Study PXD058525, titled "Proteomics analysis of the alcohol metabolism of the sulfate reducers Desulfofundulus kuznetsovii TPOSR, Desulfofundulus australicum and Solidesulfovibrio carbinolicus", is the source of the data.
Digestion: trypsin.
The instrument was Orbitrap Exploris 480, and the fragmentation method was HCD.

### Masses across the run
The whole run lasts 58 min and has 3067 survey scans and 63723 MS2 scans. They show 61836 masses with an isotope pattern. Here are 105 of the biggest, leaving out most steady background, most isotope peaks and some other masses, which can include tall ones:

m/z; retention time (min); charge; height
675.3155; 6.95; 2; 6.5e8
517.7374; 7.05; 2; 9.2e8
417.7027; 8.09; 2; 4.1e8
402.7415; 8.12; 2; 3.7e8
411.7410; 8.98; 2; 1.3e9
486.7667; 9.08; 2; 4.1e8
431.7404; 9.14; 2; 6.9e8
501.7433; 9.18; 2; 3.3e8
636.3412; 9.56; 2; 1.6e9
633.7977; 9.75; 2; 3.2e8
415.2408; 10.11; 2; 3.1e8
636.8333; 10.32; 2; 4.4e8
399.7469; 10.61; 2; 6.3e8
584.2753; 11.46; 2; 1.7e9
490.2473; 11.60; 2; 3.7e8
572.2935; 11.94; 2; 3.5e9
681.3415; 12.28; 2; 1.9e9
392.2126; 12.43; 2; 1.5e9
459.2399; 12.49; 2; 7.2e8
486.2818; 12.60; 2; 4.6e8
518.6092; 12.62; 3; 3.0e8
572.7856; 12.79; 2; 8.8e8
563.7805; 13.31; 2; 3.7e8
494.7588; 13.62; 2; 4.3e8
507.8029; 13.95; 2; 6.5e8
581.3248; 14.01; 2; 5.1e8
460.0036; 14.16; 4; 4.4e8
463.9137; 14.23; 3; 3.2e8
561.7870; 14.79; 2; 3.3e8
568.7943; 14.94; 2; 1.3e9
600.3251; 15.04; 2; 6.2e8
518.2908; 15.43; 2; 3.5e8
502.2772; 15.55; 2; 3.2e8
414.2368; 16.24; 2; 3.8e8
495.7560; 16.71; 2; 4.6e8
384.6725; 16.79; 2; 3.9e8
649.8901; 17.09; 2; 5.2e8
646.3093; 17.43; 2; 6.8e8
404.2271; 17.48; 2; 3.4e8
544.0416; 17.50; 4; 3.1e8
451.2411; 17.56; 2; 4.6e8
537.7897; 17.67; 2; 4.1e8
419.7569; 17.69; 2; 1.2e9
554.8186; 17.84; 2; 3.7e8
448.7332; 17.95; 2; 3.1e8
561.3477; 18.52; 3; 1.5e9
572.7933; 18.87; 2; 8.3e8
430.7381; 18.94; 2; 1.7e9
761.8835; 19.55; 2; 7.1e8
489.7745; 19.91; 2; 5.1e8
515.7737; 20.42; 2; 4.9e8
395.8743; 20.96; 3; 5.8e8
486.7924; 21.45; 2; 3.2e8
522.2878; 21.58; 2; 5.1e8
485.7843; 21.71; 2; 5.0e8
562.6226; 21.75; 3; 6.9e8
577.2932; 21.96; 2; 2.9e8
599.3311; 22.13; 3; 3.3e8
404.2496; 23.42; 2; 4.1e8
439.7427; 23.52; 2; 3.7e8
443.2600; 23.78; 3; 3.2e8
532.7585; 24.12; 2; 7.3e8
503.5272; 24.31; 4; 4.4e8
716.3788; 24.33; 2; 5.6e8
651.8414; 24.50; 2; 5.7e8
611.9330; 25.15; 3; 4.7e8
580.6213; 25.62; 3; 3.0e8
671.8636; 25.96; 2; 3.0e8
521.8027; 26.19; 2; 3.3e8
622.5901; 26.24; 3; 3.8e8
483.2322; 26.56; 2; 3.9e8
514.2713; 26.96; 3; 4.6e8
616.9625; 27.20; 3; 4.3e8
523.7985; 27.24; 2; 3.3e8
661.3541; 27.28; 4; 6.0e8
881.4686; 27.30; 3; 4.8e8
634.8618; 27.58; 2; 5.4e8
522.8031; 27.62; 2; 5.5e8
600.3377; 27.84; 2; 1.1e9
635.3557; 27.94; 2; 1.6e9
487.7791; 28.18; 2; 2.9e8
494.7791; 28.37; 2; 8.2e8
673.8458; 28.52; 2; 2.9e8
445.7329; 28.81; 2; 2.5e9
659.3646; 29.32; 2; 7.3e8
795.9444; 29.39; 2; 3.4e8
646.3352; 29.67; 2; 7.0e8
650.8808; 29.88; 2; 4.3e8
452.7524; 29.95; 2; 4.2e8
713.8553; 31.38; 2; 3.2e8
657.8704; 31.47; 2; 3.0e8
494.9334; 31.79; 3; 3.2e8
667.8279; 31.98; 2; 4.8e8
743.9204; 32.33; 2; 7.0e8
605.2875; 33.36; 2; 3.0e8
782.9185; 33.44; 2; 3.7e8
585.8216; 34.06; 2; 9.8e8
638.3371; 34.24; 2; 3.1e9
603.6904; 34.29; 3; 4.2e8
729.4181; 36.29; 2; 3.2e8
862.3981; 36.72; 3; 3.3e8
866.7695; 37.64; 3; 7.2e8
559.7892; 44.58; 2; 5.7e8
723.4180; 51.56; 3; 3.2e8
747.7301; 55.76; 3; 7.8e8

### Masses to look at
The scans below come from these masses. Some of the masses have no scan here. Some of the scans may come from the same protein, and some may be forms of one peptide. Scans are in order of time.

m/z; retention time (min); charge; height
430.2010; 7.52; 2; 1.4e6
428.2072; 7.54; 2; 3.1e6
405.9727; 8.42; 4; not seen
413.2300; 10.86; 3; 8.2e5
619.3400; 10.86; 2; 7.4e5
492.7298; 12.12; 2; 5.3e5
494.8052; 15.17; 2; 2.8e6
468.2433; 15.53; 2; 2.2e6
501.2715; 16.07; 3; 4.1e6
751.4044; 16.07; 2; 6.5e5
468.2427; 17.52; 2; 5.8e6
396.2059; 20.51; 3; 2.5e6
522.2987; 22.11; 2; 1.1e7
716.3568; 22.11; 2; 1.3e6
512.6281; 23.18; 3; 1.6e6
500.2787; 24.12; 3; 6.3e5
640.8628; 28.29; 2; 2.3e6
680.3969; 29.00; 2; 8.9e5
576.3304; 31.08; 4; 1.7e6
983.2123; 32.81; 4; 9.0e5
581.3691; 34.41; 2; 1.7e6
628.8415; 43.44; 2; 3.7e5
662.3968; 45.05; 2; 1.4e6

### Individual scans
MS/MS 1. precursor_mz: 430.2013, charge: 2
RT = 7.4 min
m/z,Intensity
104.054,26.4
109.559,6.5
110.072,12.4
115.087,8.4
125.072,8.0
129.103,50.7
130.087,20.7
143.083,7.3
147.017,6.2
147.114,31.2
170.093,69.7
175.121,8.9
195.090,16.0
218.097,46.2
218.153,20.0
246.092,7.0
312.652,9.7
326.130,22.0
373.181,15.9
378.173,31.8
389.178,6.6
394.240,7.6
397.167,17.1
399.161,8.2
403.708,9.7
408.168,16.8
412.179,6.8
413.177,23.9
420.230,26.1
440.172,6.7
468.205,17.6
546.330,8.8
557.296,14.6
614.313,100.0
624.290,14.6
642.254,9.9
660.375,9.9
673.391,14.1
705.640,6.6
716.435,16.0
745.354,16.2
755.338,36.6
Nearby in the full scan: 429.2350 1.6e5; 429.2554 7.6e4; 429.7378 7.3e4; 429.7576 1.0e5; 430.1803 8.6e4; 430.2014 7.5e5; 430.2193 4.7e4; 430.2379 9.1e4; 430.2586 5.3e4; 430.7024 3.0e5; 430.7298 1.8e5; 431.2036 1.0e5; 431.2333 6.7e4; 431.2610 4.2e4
Putative IDs:
- NMGHMAAK | 99%
Assigned peaks: imm M 104.054; imm H 110.072; int(AA-28) 115.087; y1-18 129.103; y1-17 130.087; int(AA) 143.083; y1 147.114; int(GH) 195.090; a2 218.097; y2 218.153; b2 246.092; int(MGH) 326.130; y7^2+ 373.181; int(GHMA) 397.167; a4 412.179; y4 420.230; b4 440.172; y5 557.296; y6 614.313; b6 642.254; y7 745.354

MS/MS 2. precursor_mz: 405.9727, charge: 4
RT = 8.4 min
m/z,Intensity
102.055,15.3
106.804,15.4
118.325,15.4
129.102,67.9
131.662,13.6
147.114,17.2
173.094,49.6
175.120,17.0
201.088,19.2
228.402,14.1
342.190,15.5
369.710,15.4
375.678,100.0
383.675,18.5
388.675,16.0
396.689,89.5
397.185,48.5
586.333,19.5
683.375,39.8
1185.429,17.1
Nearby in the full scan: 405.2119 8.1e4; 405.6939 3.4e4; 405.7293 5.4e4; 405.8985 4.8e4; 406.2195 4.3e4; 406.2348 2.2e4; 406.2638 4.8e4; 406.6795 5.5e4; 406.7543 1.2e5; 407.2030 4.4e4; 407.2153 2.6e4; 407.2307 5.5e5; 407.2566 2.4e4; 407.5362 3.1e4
Putative IDs: not identified

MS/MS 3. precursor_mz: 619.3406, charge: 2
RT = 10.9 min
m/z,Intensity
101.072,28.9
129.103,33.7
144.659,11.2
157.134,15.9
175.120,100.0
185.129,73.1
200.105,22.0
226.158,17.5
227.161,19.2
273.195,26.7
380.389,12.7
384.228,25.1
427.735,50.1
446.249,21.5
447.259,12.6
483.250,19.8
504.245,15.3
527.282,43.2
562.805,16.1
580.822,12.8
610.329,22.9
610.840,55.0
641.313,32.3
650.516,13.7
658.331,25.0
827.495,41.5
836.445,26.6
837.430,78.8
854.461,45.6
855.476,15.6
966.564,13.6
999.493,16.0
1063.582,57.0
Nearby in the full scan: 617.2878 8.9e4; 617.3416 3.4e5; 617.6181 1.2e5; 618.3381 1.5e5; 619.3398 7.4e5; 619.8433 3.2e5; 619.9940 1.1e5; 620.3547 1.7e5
Putative IDs:
- LAAQPVPDRDR | 99%
Assigned peaks: imm Q 101.072; a2 157.134; y1 175.120; b2 185.129; int(AQ) 200.105; b4 384.228; y7^2+ 427.735; y3 446.249; y8-17^2+ 483.250; y9^2+ 527.282; y10^2+ 562.805; p-18^2+ 610.329; p-17^2+ 610.840; y5-17 641.313; y5 658.331; y7-18 836.445; y7-17 837.430; y7 854.461; b10 1063.582

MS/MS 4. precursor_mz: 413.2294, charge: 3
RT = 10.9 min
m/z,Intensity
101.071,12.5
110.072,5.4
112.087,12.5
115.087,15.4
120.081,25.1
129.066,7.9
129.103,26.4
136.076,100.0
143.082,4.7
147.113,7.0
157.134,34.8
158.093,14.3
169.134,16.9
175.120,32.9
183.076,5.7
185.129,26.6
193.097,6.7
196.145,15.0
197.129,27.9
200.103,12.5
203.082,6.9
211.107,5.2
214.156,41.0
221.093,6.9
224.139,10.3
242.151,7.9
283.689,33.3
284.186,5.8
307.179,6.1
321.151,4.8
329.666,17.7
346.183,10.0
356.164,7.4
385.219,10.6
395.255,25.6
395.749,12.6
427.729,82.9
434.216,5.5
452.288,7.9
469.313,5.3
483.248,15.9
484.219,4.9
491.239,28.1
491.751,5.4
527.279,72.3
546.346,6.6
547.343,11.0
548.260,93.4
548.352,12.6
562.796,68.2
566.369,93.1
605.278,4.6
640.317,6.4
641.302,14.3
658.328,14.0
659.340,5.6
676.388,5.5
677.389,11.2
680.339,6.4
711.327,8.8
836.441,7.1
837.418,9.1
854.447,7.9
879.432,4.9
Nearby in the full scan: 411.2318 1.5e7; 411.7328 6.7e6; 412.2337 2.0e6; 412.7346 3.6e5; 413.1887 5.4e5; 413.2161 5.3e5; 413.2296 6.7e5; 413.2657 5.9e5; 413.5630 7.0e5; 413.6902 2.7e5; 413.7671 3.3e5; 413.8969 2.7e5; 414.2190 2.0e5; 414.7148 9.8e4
Same neutral mass as scan 3, at another charge and at about the same time. The peaks in common include scan 3's b2, y1, y5, y7, y7^2+, y9^2+ and y10^2+.
Putative IDs:
- LAAQPVPDRDR | 99%
Assigned peaks: imm Q 101.071; imm R-17 112.087; a2 157.134; y1-17 158.093; y1 175.120; b2 185.129; y5-17^2+ 321.151; y5^2+ 329.666; y7^2+ 427.729; y8-17^2+ 483.248; int(PDRD) 484.219; y8^2+ 491.751; y9^2+ 527.279; y10^2+ 562.796; y5-18 640.317; y5-17 641.302; y5 658.328; int(PVPDRD) 680.339; y7-18 836.441; y7-17 837.418; y7 854.447

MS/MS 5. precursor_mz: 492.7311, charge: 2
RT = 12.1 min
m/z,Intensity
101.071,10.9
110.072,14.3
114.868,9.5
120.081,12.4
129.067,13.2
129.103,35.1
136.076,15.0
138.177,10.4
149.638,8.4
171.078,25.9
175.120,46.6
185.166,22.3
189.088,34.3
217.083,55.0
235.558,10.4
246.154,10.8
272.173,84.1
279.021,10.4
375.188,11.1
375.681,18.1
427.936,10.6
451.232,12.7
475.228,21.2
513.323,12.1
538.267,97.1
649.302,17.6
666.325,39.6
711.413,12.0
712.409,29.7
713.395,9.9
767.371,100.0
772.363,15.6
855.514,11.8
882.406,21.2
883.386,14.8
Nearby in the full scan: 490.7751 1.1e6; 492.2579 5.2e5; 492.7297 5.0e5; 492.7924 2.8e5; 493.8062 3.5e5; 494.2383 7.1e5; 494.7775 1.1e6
Putative IDs:
- TDTQSFER selected as M+1 | 99%
Assigned peaks: imm Q 101.071; imm F 120.081; y1 175.120; a2 189.088; b2 217.083; y6-18^2+ 375.188; y6-17^2+ 375.681; y3 451.232; y4 538.267; y5-17 649.302; y5 666.325; y6 767.371; y7 882.406

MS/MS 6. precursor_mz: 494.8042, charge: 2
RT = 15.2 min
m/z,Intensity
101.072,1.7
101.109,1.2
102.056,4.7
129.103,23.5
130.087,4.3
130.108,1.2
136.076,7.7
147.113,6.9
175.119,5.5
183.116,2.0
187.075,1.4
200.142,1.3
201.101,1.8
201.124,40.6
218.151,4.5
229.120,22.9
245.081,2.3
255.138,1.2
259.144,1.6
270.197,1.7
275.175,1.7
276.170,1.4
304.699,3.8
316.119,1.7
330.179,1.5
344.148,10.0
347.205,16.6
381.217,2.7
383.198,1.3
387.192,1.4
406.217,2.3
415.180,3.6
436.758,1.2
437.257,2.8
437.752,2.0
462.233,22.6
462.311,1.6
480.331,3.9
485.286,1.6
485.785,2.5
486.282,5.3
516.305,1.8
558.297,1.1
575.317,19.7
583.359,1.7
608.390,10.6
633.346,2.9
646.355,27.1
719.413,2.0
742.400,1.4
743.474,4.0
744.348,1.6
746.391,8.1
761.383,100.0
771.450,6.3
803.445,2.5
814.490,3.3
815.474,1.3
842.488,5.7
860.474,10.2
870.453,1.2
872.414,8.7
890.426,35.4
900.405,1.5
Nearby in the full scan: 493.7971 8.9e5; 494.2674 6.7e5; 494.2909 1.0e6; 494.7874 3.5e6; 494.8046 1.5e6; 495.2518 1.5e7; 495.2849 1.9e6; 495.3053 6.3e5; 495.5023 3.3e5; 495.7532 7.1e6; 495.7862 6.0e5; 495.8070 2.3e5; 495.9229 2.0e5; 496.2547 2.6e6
Putative IDs:
- RIPIQYAK | 98%
Assigned peaks: imm Q 101.072; imm K 101.109; y1-18 129.103; y1-17 130.087; imm Y 136.076; y1 147.113; y2-18 200.142; y2-17 201.124; y2 218.151; y4^2+ 255.138; b2 270.197; b5^2+ 304.699; y3 381.217; b4 480.331; p-17^2+ 486.282; b5 608.390; y6 719.413; b6 771.450; y7-17 815.474; b7 842.488

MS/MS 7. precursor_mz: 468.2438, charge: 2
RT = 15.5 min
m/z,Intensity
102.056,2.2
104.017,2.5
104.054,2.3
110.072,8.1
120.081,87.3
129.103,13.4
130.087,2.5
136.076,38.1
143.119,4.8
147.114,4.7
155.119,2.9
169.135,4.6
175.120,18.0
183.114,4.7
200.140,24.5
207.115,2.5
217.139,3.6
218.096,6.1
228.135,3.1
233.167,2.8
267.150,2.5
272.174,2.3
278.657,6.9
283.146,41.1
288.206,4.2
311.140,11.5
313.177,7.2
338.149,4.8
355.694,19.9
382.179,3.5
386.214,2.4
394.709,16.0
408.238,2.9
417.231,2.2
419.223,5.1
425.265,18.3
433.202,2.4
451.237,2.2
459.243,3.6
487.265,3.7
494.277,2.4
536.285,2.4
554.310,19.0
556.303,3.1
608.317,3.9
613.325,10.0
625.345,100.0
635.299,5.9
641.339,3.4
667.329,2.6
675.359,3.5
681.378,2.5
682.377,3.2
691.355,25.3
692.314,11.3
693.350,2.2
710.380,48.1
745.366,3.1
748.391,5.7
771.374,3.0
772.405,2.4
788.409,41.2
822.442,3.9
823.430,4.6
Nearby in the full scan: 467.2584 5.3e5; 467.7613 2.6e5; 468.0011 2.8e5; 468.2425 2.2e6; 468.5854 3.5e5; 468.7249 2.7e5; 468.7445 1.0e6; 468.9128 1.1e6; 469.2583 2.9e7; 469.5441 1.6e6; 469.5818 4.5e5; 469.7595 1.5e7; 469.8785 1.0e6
Putative IDs:
- YFAEHLR | 40%
- YFAHELR | 35%
The order of two neighbouring residues is in doubt.
Assigned peaks under the best match: imm E 102.056; imm H 110.072; imm F 120.081; imm Y 136.076; y1 175.120; a2 283.146; y2 288.206; b2 311.140; y5^2+ 313.177; int(AEH) 338.149; b3 382.179; y3-17 408.238; y3 425.265; p-18^2+ 459.243; y4 554.310; y5-17 608.317; y5 625.345; y6 772.405

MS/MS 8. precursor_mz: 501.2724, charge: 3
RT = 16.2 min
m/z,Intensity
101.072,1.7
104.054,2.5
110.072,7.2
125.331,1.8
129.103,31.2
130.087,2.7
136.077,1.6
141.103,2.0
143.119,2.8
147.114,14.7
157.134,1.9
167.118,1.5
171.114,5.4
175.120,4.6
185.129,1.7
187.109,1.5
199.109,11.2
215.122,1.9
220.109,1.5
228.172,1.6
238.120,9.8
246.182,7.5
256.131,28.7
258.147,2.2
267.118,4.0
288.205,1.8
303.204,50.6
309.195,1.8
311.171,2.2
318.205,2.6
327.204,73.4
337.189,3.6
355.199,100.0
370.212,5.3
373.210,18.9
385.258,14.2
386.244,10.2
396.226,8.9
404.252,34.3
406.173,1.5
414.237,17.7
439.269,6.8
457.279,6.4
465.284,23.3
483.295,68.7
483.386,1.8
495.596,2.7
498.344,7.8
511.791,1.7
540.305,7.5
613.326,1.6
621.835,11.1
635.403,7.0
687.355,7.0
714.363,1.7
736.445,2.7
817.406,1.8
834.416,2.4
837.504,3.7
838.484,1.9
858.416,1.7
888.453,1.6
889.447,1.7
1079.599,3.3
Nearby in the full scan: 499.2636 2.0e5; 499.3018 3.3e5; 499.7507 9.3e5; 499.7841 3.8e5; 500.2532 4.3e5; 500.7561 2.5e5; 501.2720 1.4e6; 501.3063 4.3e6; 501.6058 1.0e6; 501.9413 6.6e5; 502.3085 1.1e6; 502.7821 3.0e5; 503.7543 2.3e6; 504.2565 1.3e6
Putative IDs:
- KMYGGQTTHLPLR | 90%
Assigned peaks: imm Q 101.072; imm M 104.054; imm H 110.072; imm Y 136.077; y1 175.120; y2 288.205; y5^2+ 318.205; y3 385.258; p-17^3+ 495.596; y4 498.344; y9^2+ 511.791; y10^2+ 540.305; y11-17^2+ 613.326; y11^2+ 621.835; y5 635.403; y12^2+ 687.355; y6 736.445; y7 837.504; y10 1079.599

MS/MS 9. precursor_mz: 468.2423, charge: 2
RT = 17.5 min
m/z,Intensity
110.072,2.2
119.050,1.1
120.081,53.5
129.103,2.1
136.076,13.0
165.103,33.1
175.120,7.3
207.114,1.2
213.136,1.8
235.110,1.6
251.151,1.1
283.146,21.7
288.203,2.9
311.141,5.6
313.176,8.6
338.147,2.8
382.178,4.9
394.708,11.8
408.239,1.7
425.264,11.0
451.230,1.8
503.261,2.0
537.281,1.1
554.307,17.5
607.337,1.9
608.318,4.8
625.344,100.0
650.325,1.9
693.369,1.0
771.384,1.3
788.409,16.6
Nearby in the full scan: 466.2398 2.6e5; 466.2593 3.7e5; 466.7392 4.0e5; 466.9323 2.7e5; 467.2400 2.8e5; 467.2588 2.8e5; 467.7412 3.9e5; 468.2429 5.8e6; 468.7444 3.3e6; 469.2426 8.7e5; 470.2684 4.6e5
Putative IDs:
- FYAHELR | 35%
- YFAHELR | 20%
- YFAEHLR | 20%
The order of two neighbouring residues is in doubt.
Assigned peaks under the best match: imm H 110.072; imm F 120.081; imm Y 136.076; y1 175.120; int(YA-28) 207.114; int(YA) 235.110; a2 283.146; y2 288.203; b2 311.141; y5^2+ 313.176; int(AHE) 338.147; b3 382.178; y6^2+ 394.708; int(AHEL) 451.230; y4-17 537.281; y4 554.307; y5-18 607.337; y5-17 608.318; y5 625.344; y6-17 771.384; y6 788.409

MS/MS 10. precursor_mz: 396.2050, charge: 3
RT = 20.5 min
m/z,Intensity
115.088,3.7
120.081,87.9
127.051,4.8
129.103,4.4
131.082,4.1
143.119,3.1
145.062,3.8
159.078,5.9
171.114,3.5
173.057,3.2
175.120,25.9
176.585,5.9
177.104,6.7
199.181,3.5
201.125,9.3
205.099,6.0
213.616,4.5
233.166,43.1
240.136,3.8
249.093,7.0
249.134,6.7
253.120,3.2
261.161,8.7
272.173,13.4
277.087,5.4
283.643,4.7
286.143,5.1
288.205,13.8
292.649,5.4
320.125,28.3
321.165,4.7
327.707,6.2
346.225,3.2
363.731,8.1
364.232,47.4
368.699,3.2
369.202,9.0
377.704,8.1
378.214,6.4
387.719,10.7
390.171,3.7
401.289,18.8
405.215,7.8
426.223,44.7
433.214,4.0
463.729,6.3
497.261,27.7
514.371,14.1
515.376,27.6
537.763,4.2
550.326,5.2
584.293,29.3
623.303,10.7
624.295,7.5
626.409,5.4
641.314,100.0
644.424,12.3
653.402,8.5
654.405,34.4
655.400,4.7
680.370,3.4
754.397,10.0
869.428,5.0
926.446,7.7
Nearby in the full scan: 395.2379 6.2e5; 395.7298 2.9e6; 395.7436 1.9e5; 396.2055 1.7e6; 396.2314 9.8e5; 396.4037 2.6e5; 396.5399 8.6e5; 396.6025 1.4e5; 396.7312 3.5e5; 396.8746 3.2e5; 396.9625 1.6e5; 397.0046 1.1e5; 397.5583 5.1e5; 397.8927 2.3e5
Putative IDs:
- LFGDIGSAGGHR | 99%
Assigned peaks: imm F 120.081; int(GS-18) 127.051; int(SA-28) 131.082; int(IG-28) 143.119; int(GS) 145.062; int(SA) 159.078; int(IG) 171.114; int(GD) 173.057; y1 175.120; int(FG-28) 177.104; int(FG) 205.099; y4^2+ 213.616; a2 233.166; y5^2+ 249.134; b2 261.161; y6-18^2+ 283.643; int(GDI) 286.143; y6^2+ 292.649; int(FGD) 320.125; y7^2+ 321.165; y8-18^2+ 368.699; y3 369.202; y8^2+ 377.704; a4 405.215; y4 426.223; b4 433.214; y10^2+ 463.729; y5 497.261; y6 584.293; y7-18 623.303; y7-17 624.295; y7 641.314; y8 754.397; y9 869.428; y10 926.446

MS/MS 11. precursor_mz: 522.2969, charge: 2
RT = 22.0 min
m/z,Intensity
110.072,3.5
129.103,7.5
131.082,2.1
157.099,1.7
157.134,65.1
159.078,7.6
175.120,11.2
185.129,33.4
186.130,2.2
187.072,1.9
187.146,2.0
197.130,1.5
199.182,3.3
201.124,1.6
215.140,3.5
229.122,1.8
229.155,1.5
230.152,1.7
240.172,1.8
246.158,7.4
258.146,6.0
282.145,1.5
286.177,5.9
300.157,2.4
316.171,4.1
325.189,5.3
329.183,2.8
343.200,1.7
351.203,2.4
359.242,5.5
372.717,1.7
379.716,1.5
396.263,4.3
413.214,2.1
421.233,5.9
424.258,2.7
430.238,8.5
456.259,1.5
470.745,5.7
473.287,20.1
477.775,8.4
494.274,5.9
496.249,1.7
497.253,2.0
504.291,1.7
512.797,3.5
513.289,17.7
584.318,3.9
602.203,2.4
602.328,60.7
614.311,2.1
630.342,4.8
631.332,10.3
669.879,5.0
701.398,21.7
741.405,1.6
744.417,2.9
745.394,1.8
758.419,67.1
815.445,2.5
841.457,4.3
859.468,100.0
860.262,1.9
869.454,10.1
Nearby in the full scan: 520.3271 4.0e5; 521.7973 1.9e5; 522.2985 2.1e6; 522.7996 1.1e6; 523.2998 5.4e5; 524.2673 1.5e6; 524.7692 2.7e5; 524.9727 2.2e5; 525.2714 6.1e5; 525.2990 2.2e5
Putative IDs:
- ALTGVENLAR | 99%
Assigned peaks: int(GV-28) 129.103; int(TG-28) 131.082; int(GV) 157.099; a2 157.134; int(TG) 159.078; y1 175.120; b2 185.129; b2 M+1 186.130; int(LT-28) 187.146; int(LT-18) 197.130; int(LT) 215.140; y2 246.158; int(TGV) 258.146; b3 286.177; b4-18 325.189; b4 343.200; y6^2+ 351.203; y3 359.242; y7^2+ 379.716; y8-18^2+ 421.233; b5-18 424.258; y8^2+ 430.238; y4-17 456.259; y4 473.287; y9-18^2+ 477.775; p-18^2+ 513.289; y5-18 584.318; y5 602.328; y6 701.398; y7 758.419; y8-18 841.457; y8 859.468
Further peaks fit a co-eluting peptide: EGLLHATFR, charge 2, m/z 522.29; its peaks: b2 187.072; b3 300.157; y4 494.274; y5 631.332; y6 744.417; b8 869.454

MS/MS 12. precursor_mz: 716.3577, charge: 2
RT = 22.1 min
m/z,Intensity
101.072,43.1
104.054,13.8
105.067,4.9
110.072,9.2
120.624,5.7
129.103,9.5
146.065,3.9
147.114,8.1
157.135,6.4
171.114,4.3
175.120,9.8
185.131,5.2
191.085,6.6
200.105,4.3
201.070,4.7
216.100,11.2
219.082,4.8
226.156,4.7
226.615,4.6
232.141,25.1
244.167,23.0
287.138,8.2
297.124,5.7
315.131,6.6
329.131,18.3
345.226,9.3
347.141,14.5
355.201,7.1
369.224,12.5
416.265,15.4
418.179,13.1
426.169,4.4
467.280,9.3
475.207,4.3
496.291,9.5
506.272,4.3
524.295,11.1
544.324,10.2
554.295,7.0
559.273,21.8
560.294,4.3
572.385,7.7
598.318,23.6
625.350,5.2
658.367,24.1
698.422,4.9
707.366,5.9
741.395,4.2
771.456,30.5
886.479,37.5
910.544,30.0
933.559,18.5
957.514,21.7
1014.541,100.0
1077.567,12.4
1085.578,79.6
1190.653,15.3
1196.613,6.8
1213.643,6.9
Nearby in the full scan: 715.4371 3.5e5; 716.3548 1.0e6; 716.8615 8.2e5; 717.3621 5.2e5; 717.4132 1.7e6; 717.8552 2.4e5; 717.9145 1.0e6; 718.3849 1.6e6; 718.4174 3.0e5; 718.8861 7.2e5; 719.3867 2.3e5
Putative IDs:
- MSQAGADLNQAIGR | 99%
Assigned peaks: imm Q 101.072; imm M 104.054; int(AI-28) 157.135; int(IG) 171.114; y1 175.120; int(AI) 185.131; a2 191.085; int(QA) 200.105; b2-18 201.070; int(SQ) 216.100; b2 219.082; y2 232.141; int(SQA) 287.138; int(AGAD) 315.131; b3-18 329.131; y3 345.226; b3 347.141; y4 416.265; b4 418.179; b5 475.207; y5 544.324; y12-18^2+ 598.318; y6 658.367; y7 771.456; y8 886.479; y9 957.514; y10 1014.541; y11 1085.578; y12-17 1196.613; y12 1213.643

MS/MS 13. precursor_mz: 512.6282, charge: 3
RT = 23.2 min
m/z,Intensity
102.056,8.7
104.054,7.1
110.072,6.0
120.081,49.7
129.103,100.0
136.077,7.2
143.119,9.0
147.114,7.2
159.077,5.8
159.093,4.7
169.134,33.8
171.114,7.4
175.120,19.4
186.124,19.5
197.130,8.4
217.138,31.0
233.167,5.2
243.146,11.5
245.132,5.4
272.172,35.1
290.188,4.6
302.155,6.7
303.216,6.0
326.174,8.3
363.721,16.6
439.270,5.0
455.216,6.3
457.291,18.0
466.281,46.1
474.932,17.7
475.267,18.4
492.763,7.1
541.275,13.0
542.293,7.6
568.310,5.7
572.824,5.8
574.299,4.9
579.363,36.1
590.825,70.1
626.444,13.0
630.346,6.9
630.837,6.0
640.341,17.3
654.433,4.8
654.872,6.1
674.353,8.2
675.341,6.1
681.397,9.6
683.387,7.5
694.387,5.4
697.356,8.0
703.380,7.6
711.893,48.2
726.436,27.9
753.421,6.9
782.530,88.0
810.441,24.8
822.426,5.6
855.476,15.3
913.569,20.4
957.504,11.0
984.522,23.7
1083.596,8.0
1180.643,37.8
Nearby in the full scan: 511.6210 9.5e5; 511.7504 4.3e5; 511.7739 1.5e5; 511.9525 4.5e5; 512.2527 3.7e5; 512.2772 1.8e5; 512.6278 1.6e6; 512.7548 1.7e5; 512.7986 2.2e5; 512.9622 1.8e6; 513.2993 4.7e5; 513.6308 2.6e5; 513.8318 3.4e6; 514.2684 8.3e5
Putative IDs:
- LGGKPVEEFLYKR | 99%
Assigned peaks: imm E 102.056; imm F 120.081; imm Y 136.077; a2 143.119; int(PV-28) 169.134; b2 171.114; y1 175.120; int(GK) 186.124; int(PV) 197.130; int(GGK) 243.146; y4^2+ 290.188; y2 303.216; int(PVE) 326.174; y5^2+ 363.721; int(PVEE) 455.216; y3 466.281; y12^3+ 474.932; y12^3+ M+1 475.267; y7^2+ 492.763; y8^2+ 542.293; y4 579.363; y9^2+ 590.825; y10^2+ 654.872; b7 681.397; y11^2+ 683.387; y12-17^2+ 703.380; y12^2+ 711.893; y5 726.436; b8 810.441; y6 855.476; b9 957.504; y7 984.522; y8 1083.596; y9 1180.643

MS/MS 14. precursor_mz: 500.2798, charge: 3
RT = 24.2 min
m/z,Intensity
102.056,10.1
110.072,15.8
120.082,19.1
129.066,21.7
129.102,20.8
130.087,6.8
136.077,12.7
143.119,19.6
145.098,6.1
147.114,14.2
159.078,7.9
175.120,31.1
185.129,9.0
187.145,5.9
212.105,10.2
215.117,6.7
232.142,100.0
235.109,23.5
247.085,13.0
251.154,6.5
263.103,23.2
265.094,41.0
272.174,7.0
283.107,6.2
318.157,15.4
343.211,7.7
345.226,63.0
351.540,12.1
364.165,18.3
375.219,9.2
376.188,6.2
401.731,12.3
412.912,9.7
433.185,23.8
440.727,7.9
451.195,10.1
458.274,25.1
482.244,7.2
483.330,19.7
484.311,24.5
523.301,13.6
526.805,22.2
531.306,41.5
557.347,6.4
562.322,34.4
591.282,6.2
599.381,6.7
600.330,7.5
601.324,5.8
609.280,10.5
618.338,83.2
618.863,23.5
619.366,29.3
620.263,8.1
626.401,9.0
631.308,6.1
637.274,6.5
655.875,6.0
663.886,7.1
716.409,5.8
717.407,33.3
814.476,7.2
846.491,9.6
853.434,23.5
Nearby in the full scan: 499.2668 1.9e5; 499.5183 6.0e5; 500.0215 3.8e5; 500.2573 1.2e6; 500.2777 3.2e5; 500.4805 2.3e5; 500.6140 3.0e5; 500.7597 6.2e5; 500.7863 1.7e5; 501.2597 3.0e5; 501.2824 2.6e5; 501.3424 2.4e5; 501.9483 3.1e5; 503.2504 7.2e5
Putative IDs:
- DFLAHLAPTTTRR | 90%
Assigned peaks: imm H 110.072; imm F 120.082; y1 175.120; a2 235.109; b2 263.103; y10^3+ 375.219; b3 376.188; y7^2+ 401.731; y11^3+ 412.912; y8^2+ 458.274; y9^2+ 526.805; y10^2+ 562.322; y11^2+ 618.863; y11^2+ M+1 619.366

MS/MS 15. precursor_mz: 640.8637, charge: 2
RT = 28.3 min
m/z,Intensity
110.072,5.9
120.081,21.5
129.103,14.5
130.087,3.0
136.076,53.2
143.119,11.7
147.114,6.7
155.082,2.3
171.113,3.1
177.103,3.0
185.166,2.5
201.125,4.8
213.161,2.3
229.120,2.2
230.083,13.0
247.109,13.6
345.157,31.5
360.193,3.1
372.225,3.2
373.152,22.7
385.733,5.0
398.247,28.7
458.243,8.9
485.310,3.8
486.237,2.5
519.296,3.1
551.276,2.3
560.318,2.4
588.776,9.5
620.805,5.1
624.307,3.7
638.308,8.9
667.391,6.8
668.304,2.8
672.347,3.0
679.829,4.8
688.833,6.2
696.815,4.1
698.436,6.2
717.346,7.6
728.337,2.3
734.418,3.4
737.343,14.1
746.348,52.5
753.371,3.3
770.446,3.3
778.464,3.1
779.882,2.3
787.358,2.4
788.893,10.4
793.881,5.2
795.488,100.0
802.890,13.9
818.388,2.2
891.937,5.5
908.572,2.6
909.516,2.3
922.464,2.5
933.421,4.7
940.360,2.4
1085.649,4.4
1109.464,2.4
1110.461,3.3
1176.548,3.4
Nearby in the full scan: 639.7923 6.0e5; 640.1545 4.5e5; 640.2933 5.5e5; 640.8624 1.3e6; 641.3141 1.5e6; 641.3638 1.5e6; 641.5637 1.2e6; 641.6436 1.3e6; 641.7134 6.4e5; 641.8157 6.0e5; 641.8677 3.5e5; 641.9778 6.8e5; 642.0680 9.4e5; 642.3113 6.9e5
Putative IDs:
- (pyro)-QGGFIPGIRPGAK | 90%
Assigned peaks: imm F 120.081; y1-18 129.103; y1-17 130.087; y1 147.114; y2-17 201.125; a4 345.157; y4 372.225; b4 373.152; y8^2+ 398.247; a5 458.243; b5 486.237; y7 698.436; y8-17 778.464; y8 795.488; y9 908.572

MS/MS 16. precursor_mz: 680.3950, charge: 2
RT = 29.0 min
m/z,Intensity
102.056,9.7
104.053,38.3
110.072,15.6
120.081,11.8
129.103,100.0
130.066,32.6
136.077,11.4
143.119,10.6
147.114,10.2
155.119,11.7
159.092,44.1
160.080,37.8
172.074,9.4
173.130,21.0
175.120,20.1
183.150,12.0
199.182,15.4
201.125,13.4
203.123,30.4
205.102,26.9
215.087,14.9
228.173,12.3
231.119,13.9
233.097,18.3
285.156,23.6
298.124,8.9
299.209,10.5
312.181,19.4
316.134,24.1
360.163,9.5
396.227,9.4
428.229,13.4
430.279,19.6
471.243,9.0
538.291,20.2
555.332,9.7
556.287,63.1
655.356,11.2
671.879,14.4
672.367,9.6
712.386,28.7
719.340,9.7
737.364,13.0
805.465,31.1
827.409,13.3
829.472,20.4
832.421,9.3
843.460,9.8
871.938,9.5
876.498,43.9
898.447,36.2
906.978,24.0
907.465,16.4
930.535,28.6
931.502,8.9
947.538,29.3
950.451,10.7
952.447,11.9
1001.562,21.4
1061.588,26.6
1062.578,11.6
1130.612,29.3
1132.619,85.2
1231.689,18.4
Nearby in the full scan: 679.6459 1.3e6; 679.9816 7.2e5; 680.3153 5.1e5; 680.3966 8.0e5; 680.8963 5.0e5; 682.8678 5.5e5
Putative IDs:
- KVANAAFLDALAR | 99%
Assigned peaks: imm F 120.081; y1 175.120; b2 228.173; int(VAN) 285.156; b3 299.209; b4-17 396.227; y4 430.279; b6 555.332; p-17^2+ 671.879; y7 805.465; y8 876.498; y9 947.538; b10 1001.562; y10 1061.588; y11 1132.619; y12 1231.689

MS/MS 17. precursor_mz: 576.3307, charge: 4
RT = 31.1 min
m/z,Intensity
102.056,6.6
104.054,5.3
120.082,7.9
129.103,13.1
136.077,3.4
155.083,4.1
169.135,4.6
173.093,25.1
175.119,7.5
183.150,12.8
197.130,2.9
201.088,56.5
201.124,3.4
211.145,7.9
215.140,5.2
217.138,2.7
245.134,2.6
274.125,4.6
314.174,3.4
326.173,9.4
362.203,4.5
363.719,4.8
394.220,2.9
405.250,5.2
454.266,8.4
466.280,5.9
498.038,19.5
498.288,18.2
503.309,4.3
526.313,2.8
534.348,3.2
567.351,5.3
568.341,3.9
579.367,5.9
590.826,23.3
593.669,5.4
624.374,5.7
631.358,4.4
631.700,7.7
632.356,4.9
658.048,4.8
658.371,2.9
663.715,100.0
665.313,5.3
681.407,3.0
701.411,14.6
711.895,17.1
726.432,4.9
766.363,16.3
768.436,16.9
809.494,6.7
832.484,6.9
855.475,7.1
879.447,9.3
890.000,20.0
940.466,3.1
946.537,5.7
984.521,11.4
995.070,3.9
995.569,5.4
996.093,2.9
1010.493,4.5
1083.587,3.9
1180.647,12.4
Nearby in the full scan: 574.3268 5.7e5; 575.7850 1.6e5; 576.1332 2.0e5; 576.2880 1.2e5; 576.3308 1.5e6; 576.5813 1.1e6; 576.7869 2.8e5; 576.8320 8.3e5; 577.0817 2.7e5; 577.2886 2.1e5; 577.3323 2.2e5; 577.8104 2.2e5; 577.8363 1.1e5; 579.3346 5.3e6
Compared with scan 13, this peptide measures about 766.43 Da heavier. Recurring here: that scan's y5, y5^2+, y6, y7, y8, y9, y9^2+ and y12^2+.
Putative IDs:
- AEIPLDKLGGKPVEEFLYKR | 99%
Assigned peaks: imm E 102.056; imm F 120.082; imm Y 136.077; int(PV-28) 169.135; a2 173.093; y1 175.119; int(IP-28) 183.150; int(PV) 197.130; b2 201.088; int(IP) 211.145; b3 314.174; int(PLD) 326.173; y5^2+ 363.719; y9^3+ 394.220; int(LYK) 405.250; int(PLDK) 454.266; y3 466.280; y17^4+ 498.038; y17^4+ M+1 498.288; int(PLDKL) 567.351; y4 579.367; y9^2+ 590.826; y15^3+ 593.669; int(PLDKLG) 624.374; y16^3+ 631.358; y17^3+ 663.715; y18^3+ 701.411; y12^2+ 711.895; y5 726.432; y13^2+ 768.436; y14^2+ 832.484; y6 855.475; y15^2+ 890.000; y16^2+ 946.537; y7 984.521; y17^2+ 995.070; y17^2+ M+1 995.569; y8 1083.587; y9 1180.647
Further peaks fit a co-eluting peptide: AAMLTMVEMR, charge 2, m/z 576.79; its peaks: b3 274.125; y5 665.313; y6 766.363; y7 879.447; y8 1010.493

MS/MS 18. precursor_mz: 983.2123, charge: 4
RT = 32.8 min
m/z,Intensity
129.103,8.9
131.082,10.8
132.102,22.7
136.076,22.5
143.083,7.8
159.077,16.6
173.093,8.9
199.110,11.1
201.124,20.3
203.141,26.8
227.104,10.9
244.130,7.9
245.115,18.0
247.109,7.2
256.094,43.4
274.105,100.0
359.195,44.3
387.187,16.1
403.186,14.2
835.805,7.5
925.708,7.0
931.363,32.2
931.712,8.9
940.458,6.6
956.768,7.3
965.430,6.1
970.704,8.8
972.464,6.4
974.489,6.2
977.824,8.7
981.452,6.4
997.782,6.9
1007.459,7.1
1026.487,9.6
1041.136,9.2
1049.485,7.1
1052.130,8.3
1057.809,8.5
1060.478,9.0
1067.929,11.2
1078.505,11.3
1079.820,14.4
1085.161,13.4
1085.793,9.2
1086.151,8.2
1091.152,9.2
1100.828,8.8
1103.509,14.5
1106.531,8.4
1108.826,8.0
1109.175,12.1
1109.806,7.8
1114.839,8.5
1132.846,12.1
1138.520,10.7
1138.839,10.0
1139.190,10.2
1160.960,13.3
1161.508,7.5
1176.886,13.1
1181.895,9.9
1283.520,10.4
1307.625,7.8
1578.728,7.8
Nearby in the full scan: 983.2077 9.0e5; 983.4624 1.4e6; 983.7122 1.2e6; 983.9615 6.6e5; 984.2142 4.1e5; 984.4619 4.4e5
Putative IDs: no reliable match

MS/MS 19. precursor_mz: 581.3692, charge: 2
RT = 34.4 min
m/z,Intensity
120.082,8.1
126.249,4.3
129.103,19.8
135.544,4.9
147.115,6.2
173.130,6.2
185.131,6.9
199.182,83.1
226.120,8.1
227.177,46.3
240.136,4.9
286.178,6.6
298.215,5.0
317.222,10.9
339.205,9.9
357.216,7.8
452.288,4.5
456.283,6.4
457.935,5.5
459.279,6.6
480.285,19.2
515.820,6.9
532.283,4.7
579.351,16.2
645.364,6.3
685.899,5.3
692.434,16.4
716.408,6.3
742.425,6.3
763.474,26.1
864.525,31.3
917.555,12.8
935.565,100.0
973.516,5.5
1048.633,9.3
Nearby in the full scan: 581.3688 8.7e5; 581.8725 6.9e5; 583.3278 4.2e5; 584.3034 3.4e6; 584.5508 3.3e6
Putative IDs:
- LLATALVYGIK | 99%
Assigned peaks: y1-18 129.103; y1 147.115; int(LA) 185.131; a2 199.182; b2 227.177; int(LAT) 286.178; b3 298.215; y3 317.222; int(LATA) 357.216; b5-18 452.288; y9-18^2+ 459.279; y4 480.285; y10-18^2+ 515.820; y5 579.351; y6 692.434; y7 763.474; y8 864.525; y9-18 917.555; y9 935.565; y10 1048.633

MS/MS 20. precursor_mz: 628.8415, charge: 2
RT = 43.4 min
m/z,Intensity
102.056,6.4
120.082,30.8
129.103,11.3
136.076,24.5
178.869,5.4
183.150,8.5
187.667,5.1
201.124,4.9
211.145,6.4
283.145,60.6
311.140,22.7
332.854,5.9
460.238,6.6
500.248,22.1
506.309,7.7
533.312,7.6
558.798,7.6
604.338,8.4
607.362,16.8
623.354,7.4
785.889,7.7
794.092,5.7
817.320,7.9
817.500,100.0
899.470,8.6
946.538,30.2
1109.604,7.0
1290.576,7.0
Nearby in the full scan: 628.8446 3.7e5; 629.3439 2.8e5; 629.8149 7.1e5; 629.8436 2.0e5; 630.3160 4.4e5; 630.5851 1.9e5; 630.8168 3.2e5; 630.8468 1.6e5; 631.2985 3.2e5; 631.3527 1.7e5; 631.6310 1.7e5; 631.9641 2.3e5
Putative IDs:
- FYEPLTAIFR | 99%
Assigned peaks: imm E 102.056; imm F 120.082; imm Y 136.076; int(PL-28) 183.150; int(PL) 211.145; a2 283.145; b2 311.140; y4 506.309; y5 607.362; y7 817.500; y8 946.538; y9 1109.604

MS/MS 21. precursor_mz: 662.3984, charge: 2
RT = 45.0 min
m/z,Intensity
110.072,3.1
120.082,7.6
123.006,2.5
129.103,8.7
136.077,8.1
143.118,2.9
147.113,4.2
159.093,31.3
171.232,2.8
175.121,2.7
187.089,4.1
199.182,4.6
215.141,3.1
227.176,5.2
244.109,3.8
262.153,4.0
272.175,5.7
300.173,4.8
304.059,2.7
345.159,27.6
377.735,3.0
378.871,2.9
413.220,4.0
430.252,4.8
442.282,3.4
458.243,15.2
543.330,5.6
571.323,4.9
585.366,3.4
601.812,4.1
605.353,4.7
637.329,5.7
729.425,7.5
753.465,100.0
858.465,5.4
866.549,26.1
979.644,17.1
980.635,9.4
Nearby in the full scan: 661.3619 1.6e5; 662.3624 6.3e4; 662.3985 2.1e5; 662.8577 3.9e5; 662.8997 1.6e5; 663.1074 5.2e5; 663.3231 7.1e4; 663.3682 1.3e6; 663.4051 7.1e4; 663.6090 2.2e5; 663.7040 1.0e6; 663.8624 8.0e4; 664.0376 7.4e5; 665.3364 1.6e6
Putative IDs:
- TGWLLPTLGLPR | 98%
Assigned peaks: imm W 159.093; y1 175.121; int(LL-28) 199.182; int(TL) 215.141; int(LL) 227.176; int(GW) 244.109; y2 272.175; int(WL) 300.173; b3 345.159; y4 442.282; b4 458.243; a5 543.330; b5 571.323; y7 753.465; y8 866.549; y9 979.644

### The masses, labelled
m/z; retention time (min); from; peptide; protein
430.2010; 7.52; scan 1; NMGHMAAK; Phosphoesterase (A0A4P6HIM3)
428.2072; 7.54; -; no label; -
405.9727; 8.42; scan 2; no label; -
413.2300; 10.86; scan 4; LAAQPVPDRDR; Glycosyl transferase (A0A4P6HK44)
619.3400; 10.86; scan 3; LAAQPVPDRDR; Glycosyl transferase (A0A4P6HK44)
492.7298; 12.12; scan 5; TDTQSFER selected as M+1; Phosphoesterase (A0A4P6HIM3)
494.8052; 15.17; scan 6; RIPIQYAK; secY
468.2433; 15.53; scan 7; YFAEHLR (only a guess); -
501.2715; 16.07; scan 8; KMYGGQTTHLPLR; secY
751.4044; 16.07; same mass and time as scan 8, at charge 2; KMYGGQTTHLPLR; secY
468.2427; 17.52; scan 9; FYAHELR (only a guess); -
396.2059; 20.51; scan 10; LFGDIGSAGGHR; Phosphoesterase (A0A4P6HIM3)
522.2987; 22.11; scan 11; ALTGVENLAR; secY
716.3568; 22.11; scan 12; MSQAGADLNQAIGR; Phosphoesterase (A0A4P6HIM3)
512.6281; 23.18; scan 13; LGGKPVEEFLYKR; Phosphoesterase (A0A4P6HIM3)
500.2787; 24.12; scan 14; DFLAHLAPTTTRR; Glycosyl transferase (A0A4P6HK44)
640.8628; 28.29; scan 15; (pyro)-QGGFIPGIRPGAK; secY
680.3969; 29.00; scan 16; KVANAAFLDALAR; Glycosyl transferase (A0A4P6HK44)
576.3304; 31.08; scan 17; AEIPLDKLGGKPVEEFLYKR; Phosphoesterase (A0A4P6HIM3)
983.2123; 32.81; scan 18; no label; -
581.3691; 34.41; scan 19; LLATALVYGIK; Phosphoesterase (A0A4P6HIM3)
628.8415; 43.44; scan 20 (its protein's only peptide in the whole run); FYEPLTAIFR; Methyltransferase type 11 (A0A4P6HI87) (rests on one peptide)
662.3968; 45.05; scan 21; TGWLLPTLGLPR; Glycosyl transferase (A0A4P6HK44)

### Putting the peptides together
- Scans 1, 5, 10, 12, 13, 17 and 19: 7 peptides of Phosphoesterase (C3Y92_02905, A0A4P6HIM3, Solidesulfovibrio carbinolicus). These scans cover residues 7-20, 155-173, 277-296 and 301-320 of its 359 residues.
- Scans 3, 4, 14, 16 and 21: 4 peptides of Glycosyl transferase (C3Y92_09860, A0A4P6HK44, Solidesulfovibrio carbinolicus). These scans cover residues 23-35, 133-145, 344-355 and 431-441 of its 554 residues.
- Scans 6, 8, 11 and 15: 4 peptides of Protein translocase subunit SecY (secY, A0A4P6HMH9, Solidesulfovibrio carbinolicus). These scans cover residues 2-11, 242-249, 255-267 and 344-356 of its 437 residues.